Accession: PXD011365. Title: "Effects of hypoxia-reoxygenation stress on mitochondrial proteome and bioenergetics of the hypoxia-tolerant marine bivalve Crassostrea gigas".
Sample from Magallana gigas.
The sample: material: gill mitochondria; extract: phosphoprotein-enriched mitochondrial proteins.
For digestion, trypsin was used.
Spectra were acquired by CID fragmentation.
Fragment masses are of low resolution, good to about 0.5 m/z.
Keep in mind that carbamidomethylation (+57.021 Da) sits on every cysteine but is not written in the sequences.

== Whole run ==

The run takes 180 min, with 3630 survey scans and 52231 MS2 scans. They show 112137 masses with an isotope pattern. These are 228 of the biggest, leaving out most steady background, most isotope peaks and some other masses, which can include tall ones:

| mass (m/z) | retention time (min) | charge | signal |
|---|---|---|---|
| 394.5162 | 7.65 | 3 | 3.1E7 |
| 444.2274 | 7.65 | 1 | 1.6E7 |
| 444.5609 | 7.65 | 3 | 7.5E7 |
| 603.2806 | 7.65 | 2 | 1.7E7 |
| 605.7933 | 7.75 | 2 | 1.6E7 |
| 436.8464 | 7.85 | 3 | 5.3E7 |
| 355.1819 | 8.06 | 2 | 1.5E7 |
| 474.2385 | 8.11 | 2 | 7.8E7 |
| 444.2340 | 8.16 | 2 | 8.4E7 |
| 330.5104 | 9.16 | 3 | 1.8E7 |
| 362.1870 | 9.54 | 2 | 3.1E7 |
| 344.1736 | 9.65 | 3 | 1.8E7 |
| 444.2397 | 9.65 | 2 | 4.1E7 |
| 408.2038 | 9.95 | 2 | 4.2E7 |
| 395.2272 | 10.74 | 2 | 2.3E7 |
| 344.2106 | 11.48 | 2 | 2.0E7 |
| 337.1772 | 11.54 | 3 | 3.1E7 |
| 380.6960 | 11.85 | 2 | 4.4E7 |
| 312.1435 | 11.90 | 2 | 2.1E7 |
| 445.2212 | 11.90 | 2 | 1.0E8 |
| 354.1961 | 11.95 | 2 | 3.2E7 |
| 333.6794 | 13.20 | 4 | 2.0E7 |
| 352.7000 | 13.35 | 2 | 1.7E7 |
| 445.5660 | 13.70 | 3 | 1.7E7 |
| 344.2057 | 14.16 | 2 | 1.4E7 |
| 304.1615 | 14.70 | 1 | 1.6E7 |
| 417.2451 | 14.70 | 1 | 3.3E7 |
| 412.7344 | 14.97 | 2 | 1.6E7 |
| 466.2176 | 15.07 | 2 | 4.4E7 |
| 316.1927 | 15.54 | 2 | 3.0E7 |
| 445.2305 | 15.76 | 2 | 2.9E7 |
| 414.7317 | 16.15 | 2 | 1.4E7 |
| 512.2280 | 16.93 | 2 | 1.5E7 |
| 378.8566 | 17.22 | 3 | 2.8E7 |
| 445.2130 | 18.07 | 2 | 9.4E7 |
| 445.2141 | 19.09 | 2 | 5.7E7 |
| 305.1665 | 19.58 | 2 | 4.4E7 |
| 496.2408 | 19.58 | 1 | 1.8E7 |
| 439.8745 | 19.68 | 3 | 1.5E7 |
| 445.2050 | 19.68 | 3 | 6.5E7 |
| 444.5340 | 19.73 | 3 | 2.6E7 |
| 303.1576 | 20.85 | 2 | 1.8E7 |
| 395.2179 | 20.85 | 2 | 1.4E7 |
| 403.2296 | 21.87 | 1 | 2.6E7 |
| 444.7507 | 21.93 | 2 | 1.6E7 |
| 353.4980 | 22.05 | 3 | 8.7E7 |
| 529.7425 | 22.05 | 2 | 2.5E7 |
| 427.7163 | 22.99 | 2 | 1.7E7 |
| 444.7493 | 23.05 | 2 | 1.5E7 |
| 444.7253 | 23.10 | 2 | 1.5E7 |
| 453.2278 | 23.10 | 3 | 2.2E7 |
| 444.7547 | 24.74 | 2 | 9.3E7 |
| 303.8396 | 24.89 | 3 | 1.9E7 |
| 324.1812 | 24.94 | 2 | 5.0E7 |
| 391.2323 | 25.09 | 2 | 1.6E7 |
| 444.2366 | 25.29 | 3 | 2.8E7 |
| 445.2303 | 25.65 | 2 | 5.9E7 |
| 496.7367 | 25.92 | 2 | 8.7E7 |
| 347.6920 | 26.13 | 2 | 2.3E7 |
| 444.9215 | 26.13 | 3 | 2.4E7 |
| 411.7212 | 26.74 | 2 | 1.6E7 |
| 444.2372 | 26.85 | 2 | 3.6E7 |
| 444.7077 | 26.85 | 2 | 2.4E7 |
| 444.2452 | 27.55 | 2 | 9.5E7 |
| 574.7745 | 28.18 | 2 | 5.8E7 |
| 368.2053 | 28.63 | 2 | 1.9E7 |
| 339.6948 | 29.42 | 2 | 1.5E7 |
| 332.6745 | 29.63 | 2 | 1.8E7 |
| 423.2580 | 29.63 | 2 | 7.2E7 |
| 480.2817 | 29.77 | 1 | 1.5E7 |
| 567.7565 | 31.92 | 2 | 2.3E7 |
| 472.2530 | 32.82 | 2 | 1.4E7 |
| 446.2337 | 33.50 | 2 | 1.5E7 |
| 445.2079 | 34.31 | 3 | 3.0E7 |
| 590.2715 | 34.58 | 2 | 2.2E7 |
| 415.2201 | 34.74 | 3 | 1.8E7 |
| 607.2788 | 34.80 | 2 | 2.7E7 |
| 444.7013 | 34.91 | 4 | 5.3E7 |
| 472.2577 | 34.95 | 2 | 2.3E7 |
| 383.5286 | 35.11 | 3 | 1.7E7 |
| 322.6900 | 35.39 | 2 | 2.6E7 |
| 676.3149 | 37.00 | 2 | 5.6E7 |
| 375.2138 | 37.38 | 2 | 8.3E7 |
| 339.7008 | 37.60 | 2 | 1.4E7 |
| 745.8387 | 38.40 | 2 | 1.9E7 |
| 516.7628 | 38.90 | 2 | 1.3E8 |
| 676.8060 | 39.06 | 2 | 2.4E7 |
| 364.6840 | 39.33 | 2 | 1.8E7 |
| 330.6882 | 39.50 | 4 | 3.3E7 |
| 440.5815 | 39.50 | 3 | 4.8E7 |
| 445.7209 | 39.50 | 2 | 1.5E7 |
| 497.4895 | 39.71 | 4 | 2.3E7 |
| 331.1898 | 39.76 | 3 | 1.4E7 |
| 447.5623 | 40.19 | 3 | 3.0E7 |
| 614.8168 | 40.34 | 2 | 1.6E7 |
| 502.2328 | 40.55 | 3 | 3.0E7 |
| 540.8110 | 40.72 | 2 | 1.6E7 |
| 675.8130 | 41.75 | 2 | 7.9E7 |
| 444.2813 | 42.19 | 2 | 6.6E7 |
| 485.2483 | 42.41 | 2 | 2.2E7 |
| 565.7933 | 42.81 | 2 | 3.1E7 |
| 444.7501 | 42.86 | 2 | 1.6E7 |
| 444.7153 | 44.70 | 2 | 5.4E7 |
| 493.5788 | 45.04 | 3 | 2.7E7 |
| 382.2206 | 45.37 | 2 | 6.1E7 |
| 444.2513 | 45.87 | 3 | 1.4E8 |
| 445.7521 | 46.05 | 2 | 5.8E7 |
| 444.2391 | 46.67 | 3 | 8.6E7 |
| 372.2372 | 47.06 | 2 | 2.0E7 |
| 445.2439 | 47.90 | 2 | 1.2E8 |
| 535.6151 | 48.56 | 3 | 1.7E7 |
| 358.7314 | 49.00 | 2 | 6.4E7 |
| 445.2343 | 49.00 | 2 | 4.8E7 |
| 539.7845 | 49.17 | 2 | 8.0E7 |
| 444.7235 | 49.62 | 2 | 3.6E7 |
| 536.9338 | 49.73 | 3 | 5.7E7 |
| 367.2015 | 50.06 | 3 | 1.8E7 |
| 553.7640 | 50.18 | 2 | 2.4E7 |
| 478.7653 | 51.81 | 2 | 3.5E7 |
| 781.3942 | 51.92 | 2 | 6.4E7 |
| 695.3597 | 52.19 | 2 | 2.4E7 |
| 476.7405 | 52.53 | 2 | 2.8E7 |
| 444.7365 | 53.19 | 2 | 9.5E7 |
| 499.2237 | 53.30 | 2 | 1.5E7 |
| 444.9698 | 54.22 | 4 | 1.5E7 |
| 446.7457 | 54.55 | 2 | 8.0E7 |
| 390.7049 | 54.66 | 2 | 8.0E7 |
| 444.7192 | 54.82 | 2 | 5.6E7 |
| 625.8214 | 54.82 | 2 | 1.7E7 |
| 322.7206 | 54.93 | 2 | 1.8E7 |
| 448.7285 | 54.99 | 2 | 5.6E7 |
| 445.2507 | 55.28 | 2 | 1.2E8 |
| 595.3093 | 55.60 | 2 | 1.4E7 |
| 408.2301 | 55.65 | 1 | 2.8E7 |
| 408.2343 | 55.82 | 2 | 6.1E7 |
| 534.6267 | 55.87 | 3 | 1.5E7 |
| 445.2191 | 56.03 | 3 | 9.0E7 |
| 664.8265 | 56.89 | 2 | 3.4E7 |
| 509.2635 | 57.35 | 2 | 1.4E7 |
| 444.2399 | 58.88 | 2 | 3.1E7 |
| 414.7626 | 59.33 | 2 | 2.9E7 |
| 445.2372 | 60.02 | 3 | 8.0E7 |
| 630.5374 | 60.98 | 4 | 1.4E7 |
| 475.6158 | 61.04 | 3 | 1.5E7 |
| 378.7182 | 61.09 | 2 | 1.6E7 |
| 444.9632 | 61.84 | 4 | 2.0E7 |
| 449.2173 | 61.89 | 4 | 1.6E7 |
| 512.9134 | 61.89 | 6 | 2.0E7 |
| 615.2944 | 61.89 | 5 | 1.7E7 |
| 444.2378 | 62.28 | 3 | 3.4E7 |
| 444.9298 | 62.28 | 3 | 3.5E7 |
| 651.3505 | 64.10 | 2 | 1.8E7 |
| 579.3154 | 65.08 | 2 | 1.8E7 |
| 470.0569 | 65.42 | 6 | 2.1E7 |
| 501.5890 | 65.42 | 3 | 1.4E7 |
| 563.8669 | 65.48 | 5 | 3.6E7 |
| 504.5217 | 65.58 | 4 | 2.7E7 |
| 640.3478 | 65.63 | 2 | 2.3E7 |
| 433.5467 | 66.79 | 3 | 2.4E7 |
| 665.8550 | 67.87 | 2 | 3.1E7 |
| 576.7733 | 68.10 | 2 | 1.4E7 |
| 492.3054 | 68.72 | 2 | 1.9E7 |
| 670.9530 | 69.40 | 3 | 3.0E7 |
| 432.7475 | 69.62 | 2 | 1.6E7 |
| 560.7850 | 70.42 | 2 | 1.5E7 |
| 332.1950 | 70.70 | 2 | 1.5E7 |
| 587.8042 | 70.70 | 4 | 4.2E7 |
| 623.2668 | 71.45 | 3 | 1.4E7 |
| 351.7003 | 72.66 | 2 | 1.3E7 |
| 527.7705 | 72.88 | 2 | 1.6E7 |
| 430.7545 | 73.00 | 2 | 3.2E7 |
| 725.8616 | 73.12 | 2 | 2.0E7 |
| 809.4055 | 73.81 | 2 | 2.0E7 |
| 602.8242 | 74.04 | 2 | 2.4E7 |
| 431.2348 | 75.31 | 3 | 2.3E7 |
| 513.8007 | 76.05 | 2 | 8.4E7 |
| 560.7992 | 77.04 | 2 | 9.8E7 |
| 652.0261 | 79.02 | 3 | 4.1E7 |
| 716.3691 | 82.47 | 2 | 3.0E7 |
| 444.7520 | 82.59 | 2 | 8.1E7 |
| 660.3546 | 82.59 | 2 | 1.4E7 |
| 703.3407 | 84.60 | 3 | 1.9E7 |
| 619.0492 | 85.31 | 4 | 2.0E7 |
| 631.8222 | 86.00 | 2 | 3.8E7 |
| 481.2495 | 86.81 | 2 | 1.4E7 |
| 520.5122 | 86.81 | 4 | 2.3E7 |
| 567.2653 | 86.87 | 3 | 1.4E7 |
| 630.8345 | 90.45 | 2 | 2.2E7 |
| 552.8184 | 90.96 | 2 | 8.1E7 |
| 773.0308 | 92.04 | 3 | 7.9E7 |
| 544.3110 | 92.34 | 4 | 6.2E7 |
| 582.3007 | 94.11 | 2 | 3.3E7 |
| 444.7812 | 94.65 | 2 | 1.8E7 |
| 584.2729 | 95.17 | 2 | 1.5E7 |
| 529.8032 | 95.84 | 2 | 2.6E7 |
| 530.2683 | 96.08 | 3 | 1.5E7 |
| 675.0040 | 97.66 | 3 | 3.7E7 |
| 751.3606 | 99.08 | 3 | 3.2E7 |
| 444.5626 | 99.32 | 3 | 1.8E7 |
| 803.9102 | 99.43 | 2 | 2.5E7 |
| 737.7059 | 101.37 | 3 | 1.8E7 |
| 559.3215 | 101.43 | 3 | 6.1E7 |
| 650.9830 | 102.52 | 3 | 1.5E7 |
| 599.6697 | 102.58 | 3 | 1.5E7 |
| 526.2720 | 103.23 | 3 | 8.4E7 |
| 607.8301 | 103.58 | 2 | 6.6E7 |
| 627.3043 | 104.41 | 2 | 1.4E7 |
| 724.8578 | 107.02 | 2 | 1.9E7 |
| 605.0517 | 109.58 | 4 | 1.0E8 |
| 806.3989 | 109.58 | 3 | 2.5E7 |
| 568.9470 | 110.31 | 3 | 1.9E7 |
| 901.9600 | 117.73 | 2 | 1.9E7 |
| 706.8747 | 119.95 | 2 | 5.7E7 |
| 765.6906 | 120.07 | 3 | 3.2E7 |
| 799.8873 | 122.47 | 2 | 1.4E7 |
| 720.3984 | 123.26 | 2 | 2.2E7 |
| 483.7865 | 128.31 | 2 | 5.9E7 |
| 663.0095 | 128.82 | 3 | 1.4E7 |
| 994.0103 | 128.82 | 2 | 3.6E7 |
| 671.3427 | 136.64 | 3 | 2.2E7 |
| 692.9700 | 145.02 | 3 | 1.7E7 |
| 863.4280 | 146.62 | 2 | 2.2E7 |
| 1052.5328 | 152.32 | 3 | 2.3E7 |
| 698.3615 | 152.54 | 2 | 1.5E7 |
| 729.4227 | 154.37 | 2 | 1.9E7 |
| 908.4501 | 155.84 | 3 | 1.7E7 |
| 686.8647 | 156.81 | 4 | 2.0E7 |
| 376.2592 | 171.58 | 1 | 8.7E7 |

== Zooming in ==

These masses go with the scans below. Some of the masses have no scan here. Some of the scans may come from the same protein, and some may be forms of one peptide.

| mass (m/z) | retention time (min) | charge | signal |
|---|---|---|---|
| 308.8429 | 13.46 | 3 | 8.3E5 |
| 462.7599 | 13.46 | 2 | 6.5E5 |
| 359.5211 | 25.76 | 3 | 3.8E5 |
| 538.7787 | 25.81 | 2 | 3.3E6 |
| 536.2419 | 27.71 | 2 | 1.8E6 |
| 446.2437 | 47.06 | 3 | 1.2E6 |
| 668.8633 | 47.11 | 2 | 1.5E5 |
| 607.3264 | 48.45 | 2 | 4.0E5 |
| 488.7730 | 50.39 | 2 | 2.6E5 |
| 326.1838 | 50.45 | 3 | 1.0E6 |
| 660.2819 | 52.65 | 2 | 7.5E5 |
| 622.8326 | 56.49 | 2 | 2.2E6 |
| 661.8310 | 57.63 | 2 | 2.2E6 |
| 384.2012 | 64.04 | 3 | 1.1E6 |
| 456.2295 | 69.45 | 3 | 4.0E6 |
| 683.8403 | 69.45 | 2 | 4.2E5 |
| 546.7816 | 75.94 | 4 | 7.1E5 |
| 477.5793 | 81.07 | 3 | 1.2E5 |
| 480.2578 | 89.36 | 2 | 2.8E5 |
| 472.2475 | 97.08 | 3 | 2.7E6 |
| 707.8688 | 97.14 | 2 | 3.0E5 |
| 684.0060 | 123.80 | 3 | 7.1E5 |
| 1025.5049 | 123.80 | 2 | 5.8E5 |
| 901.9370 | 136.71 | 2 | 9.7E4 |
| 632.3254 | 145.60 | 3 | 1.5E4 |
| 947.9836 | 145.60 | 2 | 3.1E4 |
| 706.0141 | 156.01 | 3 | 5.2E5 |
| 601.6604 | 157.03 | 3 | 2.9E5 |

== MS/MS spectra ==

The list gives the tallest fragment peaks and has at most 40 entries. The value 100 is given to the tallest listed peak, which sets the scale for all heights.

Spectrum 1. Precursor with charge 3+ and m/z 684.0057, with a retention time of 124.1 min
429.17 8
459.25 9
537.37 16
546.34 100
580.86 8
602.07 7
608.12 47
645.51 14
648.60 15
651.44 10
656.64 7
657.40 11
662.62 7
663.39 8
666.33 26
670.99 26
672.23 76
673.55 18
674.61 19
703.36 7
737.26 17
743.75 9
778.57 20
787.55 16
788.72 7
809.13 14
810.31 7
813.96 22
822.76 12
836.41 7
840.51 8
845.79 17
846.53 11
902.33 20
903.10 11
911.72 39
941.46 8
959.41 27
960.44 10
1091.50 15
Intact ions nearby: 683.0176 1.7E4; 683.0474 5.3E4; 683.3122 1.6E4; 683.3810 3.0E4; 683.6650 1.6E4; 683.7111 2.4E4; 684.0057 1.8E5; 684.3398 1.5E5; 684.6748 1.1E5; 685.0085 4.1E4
Interpreted peaks: 459.25 b4-H2O | 537.37 y9-H2O++ | 546.34 y9++ | 608.12 b12++ | 651.44 y11++ | 657.40 b13++ | 670.99 y12-H2O++ | 737.26 y5 | 743.75 y13++ | 778.57 y14-H2O++ | 787.55 y14++ | 822.76 y15++ | 845.79 b16++ | 846.53 b8 | 941.46 b9-H2O | 959.41 b9 | 960.44 b9 isotope | 1091.50 y9
Hits:
- EYIASQGPLPGTVNDFWR: 90%
From: protein-tyrosine-phosphatase (A0A8W8J8L1, Magallana gigas)

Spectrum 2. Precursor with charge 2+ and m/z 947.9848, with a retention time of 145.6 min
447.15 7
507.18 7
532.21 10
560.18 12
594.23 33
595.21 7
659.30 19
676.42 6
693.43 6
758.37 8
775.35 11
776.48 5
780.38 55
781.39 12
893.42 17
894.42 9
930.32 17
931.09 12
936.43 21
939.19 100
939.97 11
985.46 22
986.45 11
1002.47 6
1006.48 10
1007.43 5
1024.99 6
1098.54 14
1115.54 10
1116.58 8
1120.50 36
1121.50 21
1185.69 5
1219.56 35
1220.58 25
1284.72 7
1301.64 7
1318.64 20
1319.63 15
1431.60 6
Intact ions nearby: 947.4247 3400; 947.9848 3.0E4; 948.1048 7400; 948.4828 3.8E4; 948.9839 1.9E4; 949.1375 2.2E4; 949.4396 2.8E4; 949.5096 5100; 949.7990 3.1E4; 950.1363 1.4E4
Interpreted peaks: 447.15 b4-NH3 | 507.18 y4 | 560.18 b5-NH3 | 594.23 y5 | 595.21 y5 isotope | 659.30 b6-NH3 | 676.42 b6 | 693.43 y6 | 758.37 b7-NH3 | 775.35 b7 | 776.48 b7 isotope | 780.38 y7 | 781.39 y7 isotope | 893.42 y8 | 894.42 y8 isotope | 939.19 prec-H2O++ | 985.46 b9-NH3 | 986.45 b9-NH3 isotope | 1002.47 b9 | 1006.48 y9 | 1007.43 y9 isotope | 1098.54 b10-NH3 | 1115.54 b10 | 1116.58 b10 isotope | 1120.50 y10 | 1121.50 y10 isotope | 1185.69 b11-NH3 | 1219.56 y11 | 1220.58 y11 isotope | 1284.72 b12-NH3 | 1318.64 y12 | 1319.63 y12 isotope | 1431.60 y13
Hits:
- QYGDIVVNLISVSNMDK: 99%
From: protein-tyrosine-phosphatase (A0A8W8J8L1, Magallana gigas)

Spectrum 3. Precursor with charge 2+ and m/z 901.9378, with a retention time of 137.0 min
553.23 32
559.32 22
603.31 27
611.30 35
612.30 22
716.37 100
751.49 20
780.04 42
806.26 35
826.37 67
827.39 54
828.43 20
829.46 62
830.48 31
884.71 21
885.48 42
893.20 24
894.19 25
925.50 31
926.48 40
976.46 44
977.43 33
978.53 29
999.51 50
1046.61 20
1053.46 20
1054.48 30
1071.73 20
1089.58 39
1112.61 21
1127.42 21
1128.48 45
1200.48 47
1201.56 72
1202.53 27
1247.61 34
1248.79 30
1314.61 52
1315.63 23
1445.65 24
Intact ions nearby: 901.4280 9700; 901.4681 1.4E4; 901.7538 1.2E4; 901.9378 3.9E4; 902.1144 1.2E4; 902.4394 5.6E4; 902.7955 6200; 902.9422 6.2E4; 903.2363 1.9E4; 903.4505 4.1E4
Interpreted peaks: 603.31 b5 | 611.30 y5 | 826.37 y7 | 893.20 prec-H2O++ | 925.50 y8 | 1046.61 b9-H2O | 1053.46 y9 | 1200.48 y10
Hits:
- FDINIFQVSQGDYTR: 90%
From: protein-tyrosine-phosphatase (A0A8W8J8L1, Magallana gigas)

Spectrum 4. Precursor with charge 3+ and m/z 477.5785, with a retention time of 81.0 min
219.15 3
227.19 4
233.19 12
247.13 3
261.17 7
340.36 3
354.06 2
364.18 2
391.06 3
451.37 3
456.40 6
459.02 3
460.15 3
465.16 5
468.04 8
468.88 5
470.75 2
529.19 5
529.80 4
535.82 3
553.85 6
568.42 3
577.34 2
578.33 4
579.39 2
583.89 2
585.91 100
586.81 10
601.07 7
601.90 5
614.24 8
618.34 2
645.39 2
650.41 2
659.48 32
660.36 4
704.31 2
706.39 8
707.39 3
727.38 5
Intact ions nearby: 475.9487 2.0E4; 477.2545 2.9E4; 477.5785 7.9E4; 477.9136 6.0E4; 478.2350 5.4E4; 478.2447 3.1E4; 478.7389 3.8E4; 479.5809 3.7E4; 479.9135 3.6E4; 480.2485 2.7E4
Interpreted peaks: 233.19 a2 | 261.17 b2 | 585.91 y9++ | 618.34 y5 | 659.48 y10++
Hits:
- LFLM(ox)EYDDIKK: 99%
From: protein-tyrosine-phosphatase (A0A8W8J8L1, Magallana gigas)

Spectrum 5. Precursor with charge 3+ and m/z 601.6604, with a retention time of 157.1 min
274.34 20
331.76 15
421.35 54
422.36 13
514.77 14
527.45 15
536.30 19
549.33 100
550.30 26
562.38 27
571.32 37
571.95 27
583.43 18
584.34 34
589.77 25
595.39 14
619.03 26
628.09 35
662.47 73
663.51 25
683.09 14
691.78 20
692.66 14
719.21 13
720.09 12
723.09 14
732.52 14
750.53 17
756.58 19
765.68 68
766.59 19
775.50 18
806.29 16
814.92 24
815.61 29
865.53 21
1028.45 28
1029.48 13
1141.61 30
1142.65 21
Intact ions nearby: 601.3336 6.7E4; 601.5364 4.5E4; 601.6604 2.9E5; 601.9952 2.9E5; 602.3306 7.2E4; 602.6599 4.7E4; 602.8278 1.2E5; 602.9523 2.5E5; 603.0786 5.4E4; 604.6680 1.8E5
Interpreted peaks: 274.34 y2 | 331.76 y5++ | 421.35 y3 | 422.36 y3 isotope | 514.77 b9++ | 527.45 y8++ | 536.30 b5 | 549.33 y4 | 550.30 y4 isotope | 562.38 b10-H2O++ | 571.32 b10++ | 619.03 b11-H2O++ | 628.09 b11++ | 662.47 y5 | 663.51 y5 isotope | 683.09 b12-H2O++ | 691.78 b12++ | 750.53 b7 | 756.58 b13-H2O++ | 765.68 b13++ | 775.50 y6 | 814.92 b14++ | 865.53 b8 | 1028.45 b9 | 1029.48 b9 isotope | 1141.61 b10 | 1142.65 b10 isotope
Hits:
- TGTYITIDYLLQFVR: 99%
From: protein-tyrosine-phosphatase (A0A8W8J8L1, Magallana gigas)

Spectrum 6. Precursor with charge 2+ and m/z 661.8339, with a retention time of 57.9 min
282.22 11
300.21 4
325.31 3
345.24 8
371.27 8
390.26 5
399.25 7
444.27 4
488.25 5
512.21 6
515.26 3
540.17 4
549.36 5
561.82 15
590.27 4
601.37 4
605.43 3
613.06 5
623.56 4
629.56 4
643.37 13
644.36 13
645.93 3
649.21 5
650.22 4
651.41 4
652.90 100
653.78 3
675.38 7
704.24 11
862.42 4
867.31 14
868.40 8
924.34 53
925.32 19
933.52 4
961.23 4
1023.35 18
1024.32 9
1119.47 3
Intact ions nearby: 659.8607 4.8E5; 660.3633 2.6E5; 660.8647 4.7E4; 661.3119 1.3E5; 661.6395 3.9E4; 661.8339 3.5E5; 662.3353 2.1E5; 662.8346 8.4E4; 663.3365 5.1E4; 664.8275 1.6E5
Interpreted peaks: 282.22 b3-H2O | 300.21 b3 | 371.27 a4 | 390.26 y4 | 399.25 b4 | 512.21 y10++ | 561.82 y11++ | 590.27 y6 | 601.37 b6-H2O | 605.43 y12++ | 652.90 prec-H2O++ | 704.24 y7 | 862.42 b8 | 867.31 y8 | 868.40 y8 isotope | 924.34 y9 | 925.32 y9 isotope | 933.52 b9 | 1023.35 y10 | 1024.32 y10 isotope | 1119.47 b11
Hits:
- LSVVGYNEAGEGK: 99%
From: protein-tyrosine-phosphatase (A0A8W8J8L1, Magallana gigas)

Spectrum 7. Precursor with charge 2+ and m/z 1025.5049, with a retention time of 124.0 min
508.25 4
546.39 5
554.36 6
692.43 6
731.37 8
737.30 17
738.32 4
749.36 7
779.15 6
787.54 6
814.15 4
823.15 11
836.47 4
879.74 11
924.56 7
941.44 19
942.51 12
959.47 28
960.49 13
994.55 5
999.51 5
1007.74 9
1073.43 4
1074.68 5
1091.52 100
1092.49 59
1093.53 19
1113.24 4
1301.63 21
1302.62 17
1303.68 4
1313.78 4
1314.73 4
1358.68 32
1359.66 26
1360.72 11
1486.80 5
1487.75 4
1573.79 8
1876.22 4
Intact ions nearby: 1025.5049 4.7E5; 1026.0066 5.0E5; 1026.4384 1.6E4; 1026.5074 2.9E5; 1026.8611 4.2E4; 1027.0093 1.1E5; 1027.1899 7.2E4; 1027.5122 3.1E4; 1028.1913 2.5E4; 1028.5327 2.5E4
Same neutral mass as scan 1, in a different charge state and at about the same time. Recurring here: that scan's b9, y5, y9, y14++ and y15++.
Interpreted peaks: 508.25 y3 | 692.43 b6 | 731.37 b7-H2O | 737.30 y5 | 738.32 y5 isotope | 749.36 b7 | 787.54 y14++ | 823.15 y15++ | 836.47 y6 | 879.74 y16++ | 941.44 b9-H2O | 942.51 b9-H2O isotope | 959.47 b9 | 960.49 b9 isotope | 994.55 y8 | 1073.43 y9-H2O | 1091.52 y9 | 1092.49 y9 isotope | 1301.63 y11 | 1302.62 y11 isotope | 1313.78 b13 | 1314.73 b13 isotope | 1358.68 y12 | 1359.66 y12 isotope | 1486.80 y13 | 1487.75 y13 isotope | 1573.79 y14
Hits:
- EYIASQGPLPGTVNDFWR: 99%
From: protein-tyrosine-phosphatase (A0A8W8J8L1, Magallana gigas)

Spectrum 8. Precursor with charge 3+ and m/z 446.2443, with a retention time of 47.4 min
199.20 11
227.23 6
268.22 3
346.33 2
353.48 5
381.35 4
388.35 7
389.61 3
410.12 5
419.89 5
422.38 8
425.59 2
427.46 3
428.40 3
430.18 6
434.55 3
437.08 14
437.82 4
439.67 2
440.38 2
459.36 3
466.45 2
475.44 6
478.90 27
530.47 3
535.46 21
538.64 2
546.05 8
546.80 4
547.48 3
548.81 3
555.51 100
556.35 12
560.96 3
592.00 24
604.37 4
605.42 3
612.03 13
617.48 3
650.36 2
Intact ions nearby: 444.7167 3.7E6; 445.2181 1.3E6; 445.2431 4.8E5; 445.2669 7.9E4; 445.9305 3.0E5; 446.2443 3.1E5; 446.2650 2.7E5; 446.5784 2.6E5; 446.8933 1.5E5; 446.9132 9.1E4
Interpreted peaks: 268.22 b3 | 381.35 b4 | 388.35 y4 | 422.38 y8++ | 459.36 y5 | 478.90 y9++ | 535.46 y10++ | 592.00 y11++
Hits:
- GPLLIHCSAGVGR: 99%
From: protein-tyrosine-phosphatase (A0A8W8J8L1, Magallana gigas)

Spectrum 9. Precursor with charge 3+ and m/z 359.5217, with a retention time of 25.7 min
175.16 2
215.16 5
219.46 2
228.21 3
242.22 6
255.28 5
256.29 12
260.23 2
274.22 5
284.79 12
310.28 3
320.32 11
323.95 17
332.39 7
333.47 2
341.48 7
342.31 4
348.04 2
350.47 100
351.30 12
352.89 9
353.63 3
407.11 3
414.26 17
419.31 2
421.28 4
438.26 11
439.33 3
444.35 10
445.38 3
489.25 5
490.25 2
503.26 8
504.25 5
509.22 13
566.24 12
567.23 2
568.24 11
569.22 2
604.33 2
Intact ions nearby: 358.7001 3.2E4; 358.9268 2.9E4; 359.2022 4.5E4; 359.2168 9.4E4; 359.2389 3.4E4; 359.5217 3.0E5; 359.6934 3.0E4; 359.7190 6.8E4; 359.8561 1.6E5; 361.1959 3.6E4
Interpreted peaks: 255.28 y4++ | 256.29 b4++ | 284.79 b5++ | 310.28 y2 | 320.32 b6++ | 438.26 y3 | 439.33 y3 isotope | 509.22 y4 | 566.24 y5 | 567.23 y5 isotope | 568.24 b5 | 569.22 b5 isotope
Hits:
- HIYPGAQYK: 98%
From: protein-tyrosine-phosphatase (A0A8W8J8L1, Magallana gigas)

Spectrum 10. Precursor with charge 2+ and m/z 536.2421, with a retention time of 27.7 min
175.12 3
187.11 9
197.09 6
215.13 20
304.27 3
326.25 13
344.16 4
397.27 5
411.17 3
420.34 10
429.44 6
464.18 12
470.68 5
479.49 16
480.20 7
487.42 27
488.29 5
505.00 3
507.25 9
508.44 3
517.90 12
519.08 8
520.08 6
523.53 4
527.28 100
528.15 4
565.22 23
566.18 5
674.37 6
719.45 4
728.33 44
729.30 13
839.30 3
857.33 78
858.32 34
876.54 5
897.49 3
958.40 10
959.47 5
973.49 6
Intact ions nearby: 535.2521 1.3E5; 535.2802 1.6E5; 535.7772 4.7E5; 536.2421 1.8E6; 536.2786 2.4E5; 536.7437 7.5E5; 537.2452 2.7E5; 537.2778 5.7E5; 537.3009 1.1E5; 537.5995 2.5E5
Interpreted peaks: 175.12 y1 | 187.11 a2 | 197.09 b2-H2O | 215.13 b2 | 304.27 y2 | 326.25 b3-H2O | 344.16 b3 | 420.34 y6-H2O++ | 464.18 y3 | 470.68 y7-H2O++ | 507.25 b4 | 508.44 b4 isotope | 527.28 prec-H2O++ | 565.22 y4 | 566.18 y4 isotope | 728.33 y5 | 729.30 y5 isotope | 839.30 y6-H2O | 857.33 y6 | 858.32 y6 isotope | 897.49 b7 | 958.40 y7 | 959.47 y7 isotope
Hits:
- ITEYTCER: 99%
From: protein-tyrosine-phosphatase (A0A8W8J8L1, Magallana gigas)

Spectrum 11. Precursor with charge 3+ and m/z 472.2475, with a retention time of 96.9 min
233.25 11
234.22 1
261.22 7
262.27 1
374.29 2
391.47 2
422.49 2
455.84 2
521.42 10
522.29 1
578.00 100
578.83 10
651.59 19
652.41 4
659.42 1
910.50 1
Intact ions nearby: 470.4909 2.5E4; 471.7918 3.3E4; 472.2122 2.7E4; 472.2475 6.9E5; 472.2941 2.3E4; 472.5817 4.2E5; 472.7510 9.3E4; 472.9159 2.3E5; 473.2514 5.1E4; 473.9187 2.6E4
Relative to scan 4, this peptide measures about 15.99 Da lighter. Recurring here: scan 4's b2. Moved by the same mass, divided by the ion's charge: scan 4's y9++ to 578.00, y10++ to 651.59.
Interpreted peaks: 233.25 a2 | 261.22 b2 | 374.29 b3 | 521.42 y8++ | 578.00 y9++ | 651.59 y10++ | 910.50 y7
Hits:
- LFLMEYDDIKK: 99%
From: protein-tyrosine-phosphatase (A0A8W8J8L1, Magallana gigas)

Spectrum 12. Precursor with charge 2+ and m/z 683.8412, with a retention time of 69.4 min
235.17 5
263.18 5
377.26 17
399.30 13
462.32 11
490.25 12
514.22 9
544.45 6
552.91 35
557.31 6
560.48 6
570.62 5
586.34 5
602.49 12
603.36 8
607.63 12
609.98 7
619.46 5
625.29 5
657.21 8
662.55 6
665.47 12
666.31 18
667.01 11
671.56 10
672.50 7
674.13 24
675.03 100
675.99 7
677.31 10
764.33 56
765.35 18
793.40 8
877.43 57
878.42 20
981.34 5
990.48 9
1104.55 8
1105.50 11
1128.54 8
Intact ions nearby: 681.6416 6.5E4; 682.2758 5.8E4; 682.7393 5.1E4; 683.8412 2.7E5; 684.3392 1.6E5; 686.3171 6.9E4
Interpreted peaks: 235.17 a2 | 263.18 b2 | 377.26 b3 | 399.30 y3 | 462.32 a4 | 490.25 b4 | 514.22 y4 | 552.91 y9++ | 586.34 b5-NH3 | 602.49 y10++ | 603.36 b5 | 675.03 prec-H2O++ | 677.31 y5 | 764.33 y6 | 765.35 y6 isotope | 877.43 y7 | 878.42 y7 isotope | 990.48 y8 | 1104.55 y9 | 1105.50 b9
Hits:
- YVNILSYDHSR: 99%
From: protein-tyrosine-phosphatase (A0A8W8J8L1, Magallana gigas)

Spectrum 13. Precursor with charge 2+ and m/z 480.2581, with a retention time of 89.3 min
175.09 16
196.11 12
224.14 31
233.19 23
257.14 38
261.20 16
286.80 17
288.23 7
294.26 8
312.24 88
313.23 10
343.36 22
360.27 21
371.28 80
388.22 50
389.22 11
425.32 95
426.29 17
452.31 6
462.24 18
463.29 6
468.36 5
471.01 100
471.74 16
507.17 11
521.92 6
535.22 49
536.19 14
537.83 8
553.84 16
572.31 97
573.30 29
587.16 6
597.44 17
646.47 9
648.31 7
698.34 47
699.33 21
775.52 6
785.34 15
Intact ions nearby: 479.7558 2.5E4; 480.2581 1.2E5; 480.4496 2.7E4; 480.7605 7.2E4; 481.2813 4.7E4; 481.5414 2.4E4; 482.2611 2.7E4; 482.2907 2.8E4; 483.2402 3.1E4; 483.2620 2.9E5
Interpreted peaks: 175.09 y1 | 257.14 b2-H2O | 286.80 y4++ | 312.24 y2 | 343.36 y5++ | 360.27 a3 | 388.22 b3 | 389.22 b3 isotope | 425.32 y3 | 426.29 y3 isotope | 471.01 prec-H2O++ | 535.22 b4 | 536.19 b4 isotope | 572.31 y4 | 573.30 y4 isotope | 648.31 b5 | 785.34 b6
Hits:
- (pyro)-QYIFIHR: 98%
From: protein-tyrosine-phosphatase (A0A8W8J8L1, Magallana gigas)

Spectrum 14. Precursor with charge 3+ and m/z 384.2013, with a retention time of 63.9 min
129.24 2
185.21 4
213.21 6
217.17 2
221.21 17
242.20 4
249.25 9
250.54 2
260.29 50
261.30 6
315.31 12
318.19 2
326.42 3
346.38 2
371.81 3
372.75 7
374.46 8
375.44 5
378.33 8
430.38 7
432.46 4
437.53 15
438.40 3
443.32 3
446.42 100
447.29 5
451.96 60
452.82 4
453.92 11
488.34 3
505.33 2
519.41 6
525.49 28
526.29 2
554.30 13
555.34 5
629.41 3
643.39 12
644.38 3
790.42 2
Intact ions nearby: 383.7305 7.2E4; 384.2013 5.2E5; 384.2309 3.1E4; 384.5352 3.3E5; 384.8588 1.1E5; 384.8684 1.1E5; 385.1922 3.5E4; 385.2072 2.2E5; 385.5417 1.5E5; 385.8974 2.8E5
Interpreted peaks: 129.24 y1-H2O | 221.21 a2 | 249.25 b2 | 260.29 y2 | 326.42 y5++ | 378.33 prec-H2O+++ | 437.53 b7-H2O++ | 446.42 b7++ | 451.96 y7++ | 488.34 y4 | 525.49 y8++
Hits:
- TFNHYLDIK: 99%
From: protein-tyrosine-phosphatase (A0A8W8J8L1, Magallana gigas)

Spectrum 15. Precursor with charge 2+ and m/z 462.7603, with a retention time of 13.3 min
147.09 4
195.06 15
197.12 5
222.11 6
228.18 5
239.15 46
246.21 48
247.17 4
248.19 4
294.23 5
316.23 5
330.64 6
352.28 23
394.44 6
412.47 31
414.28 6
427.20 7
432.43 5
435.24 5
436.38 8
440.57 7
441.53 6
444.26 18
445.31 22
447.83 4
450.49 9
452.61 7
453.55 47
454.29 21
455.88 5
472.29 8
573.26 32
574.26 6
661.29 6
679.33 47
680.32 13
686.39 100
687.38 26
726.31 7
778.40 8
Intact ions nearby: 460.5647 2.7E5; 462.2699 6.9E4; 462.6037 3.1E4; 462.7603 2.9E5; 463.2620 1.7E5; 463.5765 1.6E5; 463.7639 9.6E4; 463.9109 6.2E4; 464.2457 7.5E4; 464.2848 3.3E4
Interpreted peaks: 147.09 y1 | 222.11 b2-NH3 | 239.15 b2 | 246.21 y2 | 352.28 b3 | 412.47 y7++ | 435.24 b4-H2O | 453.55 prec-H2O++ | 472.29 y4 | 573.26 y5 | 574.26 y5 isotope | 661.29 b6-H2O | 679.33 b6 | 680.32 b6 isotope | 686.39 y6 | 687.38 y6 isotope | 778.40 b7
Hits:
- THITPEVK: 99%
From: protein-tyrosine-phosphatase (A0A8W8J8L1, Magallana gigas)

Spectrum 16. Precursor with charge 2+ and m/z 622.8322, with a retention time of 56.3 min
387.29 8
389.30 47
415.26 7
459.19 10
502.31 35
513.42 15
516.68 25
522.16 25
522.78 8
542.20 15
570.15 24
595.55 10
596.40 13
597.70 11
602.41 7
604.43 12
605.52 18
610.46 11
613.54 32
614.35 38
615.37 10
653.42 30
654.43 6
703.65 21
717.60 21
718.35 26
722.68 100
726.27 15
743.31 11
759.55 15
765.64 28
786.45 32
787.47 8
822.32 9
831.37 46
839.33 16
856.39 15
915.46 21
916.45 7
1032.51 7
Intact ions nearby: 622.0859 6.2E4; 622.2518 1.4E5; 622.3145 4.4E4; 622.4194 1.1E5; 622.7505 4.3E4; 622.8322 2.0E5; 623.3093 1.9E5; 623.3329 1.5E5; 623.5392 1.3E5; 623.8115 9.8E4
Interpreted peaks: 389.30 y3 | 459.19 b4 | 502.31 y4 | 613.54 prec-H2O++ | 615.37 y5 | 726.27 b7-NH3 | 743.31 b7 | 786.45 y7 | 787.47 y7 isotope | 839.33 b8-NH3 | 856.39 b8 | 915.46 y8 | 916.45 y8 isotope
Hits:
- SNQEGNIITIR: 99%
From: a variant or close relative of protein-tyrosine-phosphatase (A0A8W8J8L1, Magallana gigas)

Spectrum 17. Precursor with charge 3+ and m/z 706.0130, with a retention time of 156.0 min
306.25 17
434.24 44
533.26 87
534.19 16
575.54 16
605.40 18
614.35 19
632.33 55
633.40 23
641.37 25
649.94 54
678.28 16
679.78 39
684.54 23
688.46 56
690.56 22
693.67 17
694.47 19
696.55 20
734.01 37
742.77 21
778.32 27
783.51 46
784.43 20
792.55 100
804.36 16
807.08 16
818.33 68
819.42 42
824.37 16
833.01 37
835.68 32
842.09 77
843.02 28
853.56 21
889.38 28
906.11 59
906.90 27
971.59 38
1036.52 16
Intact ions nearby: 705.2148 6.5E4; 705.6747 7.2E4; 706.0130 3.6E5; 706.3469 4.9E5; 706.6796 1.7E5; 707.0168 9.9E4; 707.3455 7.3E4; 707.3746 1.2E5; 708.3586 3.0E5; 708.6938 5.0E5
Interpreted peaks: 306.25 y2 | 434.24 y3 | 533.26 y4 | 534.19 y4 isotope | 575.54 y9++ | 605.40 b11-H2O++ | 614.35 b11++ or y5-H2O | 632.33 y5 | 633.40 y5 isotope | 649.94 b12++ | 734.01 b13-H2O++ | 742.77 b13++ | 783.51 b14-H2O++ | 792.55 b14++ | 818.33 y6 | 819.42 y6 isotope | 824.37 a8 | 833.01 b15-H2O++ | 842.09 b15++ | 889.38 y7 | 906.11 b16++ | 971.59 b17++ | 1036.52 y8
Hits:
- DHDLGQSVDIFAWVVQMR: 99%
From: protein-tyrosine-phosphatase (A0A8W8J8L1, Magallana gigas)

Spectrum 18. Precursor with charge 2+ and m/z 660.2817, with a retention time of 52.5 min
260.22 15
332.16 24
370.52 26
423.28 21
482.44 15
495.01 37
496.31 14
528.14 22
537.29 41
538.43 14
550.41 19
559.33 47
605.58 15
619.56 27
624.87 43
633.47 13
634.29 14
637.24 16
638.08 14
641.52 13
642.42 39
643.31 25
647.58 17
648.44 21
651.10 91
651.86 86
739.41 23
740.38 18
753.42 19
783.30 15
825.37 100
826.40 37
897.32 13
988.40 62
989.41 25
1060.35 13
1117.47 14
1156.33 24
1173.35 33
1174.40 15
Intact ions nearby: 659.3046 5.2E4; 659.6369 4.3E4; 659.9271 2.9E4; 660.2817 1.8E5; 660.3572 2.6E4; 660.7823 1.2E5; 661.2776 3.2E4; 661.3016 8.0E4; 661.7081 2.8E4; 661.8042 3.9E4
Interpreted peaks: 260.22 y2 | 332.16 b3 | 423.28 y3 | 495.01 b4 or y7++ | 537.29 y4 | 538.43 y4 isotope | 550.41 y8-H2O++ | 559.33 y8++ | 637.24 b5-H2O | 651.10 prec-H2O++ | 783.30 b6 | 825.37 y6 | 826.40 y6 isotope | 897.32 b7 | 988.40 y7 | 989.41 y7 isotope | 1060.35 b8 | 1117.47 y8 | 1156.33 b9-NH3 | 1173.35 b9 | 1174.40 b9 isotope
Hits:
- SDEYCQNYIK: 99%
From: Sema domain-containing protein (A0A8W8HS29, Magallana gigas)

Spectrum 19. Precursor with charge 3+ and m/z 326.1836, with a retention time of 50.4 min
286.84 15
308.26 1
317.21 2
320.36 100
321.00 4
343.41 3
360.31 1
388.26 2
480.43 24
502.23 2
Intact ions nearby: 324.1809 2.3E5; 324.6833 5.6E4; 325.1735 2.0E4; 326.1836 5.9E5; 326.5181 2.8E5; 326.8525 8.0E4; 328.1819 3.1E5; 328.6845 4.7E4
Interpreted peaks: 286.84 y4++ | 320.36 prec-H2O+++ | 343.41 y5++ | 388.26 b3-NH3
Hits:
- QYIFIHR: 90%
From: protein-tyrosine-phosphatase (A0A8W8J8L1, Magallana gigas)

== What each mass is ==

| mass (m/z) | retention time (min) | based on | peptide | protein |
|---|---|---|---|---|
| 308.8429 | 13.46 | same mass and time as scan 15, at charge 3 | THITPEVK | protein-tyrosine-phosphatase (A0A8W8J8L1) |
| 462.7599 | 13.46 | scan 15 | THITPEVK | protein-tyrosine-phosphatase (A0A8W8J8L1) |
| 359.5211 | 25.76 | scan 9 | HIYPGAQYK | protein-tyrosine-phosphatase (A0A8W8J8L1) |
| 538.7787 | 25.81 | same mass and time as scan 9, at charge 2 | HIYPGAQYK | protein-tyrosine-phosphatase (A0A8W8J8L1) |
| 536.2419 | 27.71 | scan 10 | ITEYTCER | protein-tyrosine-phosphatase (A0A8W8J8L1) |
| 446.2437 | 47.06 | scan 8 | GPLLIHCSAGVGR | protein-tyrosine-phosphatase (A0A8W8J8L1) |
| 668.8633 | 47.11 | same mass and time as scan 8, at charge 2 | GPLLIHCSAGVGR | protein-tyrosine-phosphatase (A0A8W8J8L1) |
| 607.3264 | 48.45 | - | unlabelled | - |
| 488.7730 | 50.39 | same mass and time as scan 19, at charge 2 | QYIFIHR | protein-tyrosine-phosphatase (A0A8W8J8L1) |
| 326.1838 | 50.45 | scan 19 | QYIFIHR | protein-tyrosine-phosphatase (A0A8W8J8L1) |
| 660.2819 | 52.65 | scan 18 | SDEYCQNYIK | Sema domain-containing protein (A0A8W8HS29) |
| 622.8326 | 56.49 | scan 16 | SNQEGNIITIR | a variant or close relative of protein-tyrosine-phosphatase (A0A8W8J8L1) |
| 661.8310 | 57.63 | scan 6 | LSVVGYNEAGEGK | protein-tyrosine-phosphatase (A0A8W8J8L1) |
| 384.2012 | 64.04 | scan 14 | TFNHYLDIK | protein-tyrosine-phosphatase (A0A8W8J8L1) |
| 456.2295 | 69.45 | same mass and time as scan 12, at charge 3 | YVNILSYDHSR | protein-tyrosine-phosphatase (A0A8W8J8L1) |
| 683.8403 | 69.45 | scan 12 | YVNILSYDHSR | protein-tyrosine-phosphatase (A0A8W8J8L1) |
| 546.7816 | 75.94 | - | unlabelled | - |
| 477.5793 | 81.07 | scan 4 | LFLM(ox)EYDDIKK | protein-tyrosine-phosphatase (A0A8W8J8L1) |
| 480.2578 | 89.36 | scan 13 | (pyro)-QYIFIHR | protein-tyrosine-phosphatase (A0A8W8J8L1) |
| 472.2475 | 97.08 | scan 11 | LFLMEYDDIKK | protein-tyrosine-phosphatase (A0A8W8J8L1) |
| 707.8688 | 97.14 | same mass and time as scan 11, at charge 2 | LFLMEYDDIKK | protein-tyrosine-phosphatase (A0A8W8J8L1) |
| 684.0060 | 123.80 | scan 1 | EYIASQGPLPGTVNDFWR | protein-tyrosine-phosphatase (A0A8W8J8L1) |
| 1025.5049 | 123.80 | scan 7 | EYIASQGPLPGTVNDFWR | protein-tyrosine-phosphatase (A0A8W8J8L1) |
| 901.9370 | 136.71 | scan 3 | FDINIFQVSQGDYTR | protein-tyrosine-phosphatase (A0A8W8J8L1) |
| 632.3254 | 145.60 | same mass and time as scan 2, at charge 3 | QYGDIVVNLISVSNMDK | protein-tyrosine-phosphatase (A0A8W8J8L1) |
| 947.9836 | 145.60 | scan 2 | QYGDIVVNLISVSNMDK | protein-tyrosine-phosphatase (A0A8W8J8L1) |
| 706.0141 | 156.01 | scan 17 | DHDLGQSVDIFAWVVQMR | protein-tyrosine-phosphatase (A0A8W8J8L1) |
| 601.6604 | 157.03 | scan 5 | TGTYITIDYLLQFVR | protein-tyrosine-phosphatase (A0A8W8J8L1) |

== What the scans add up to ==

- Scans 1, 2, 3, 4, 5, 6, 7, 8, 9, 10, 11, 12, 13, 14, 15, 16, 17 and 19: 15 peptides of protein-tyrosine-phosphatase (A0A8W8J8L1, Magallana gigas) or of its close relatives.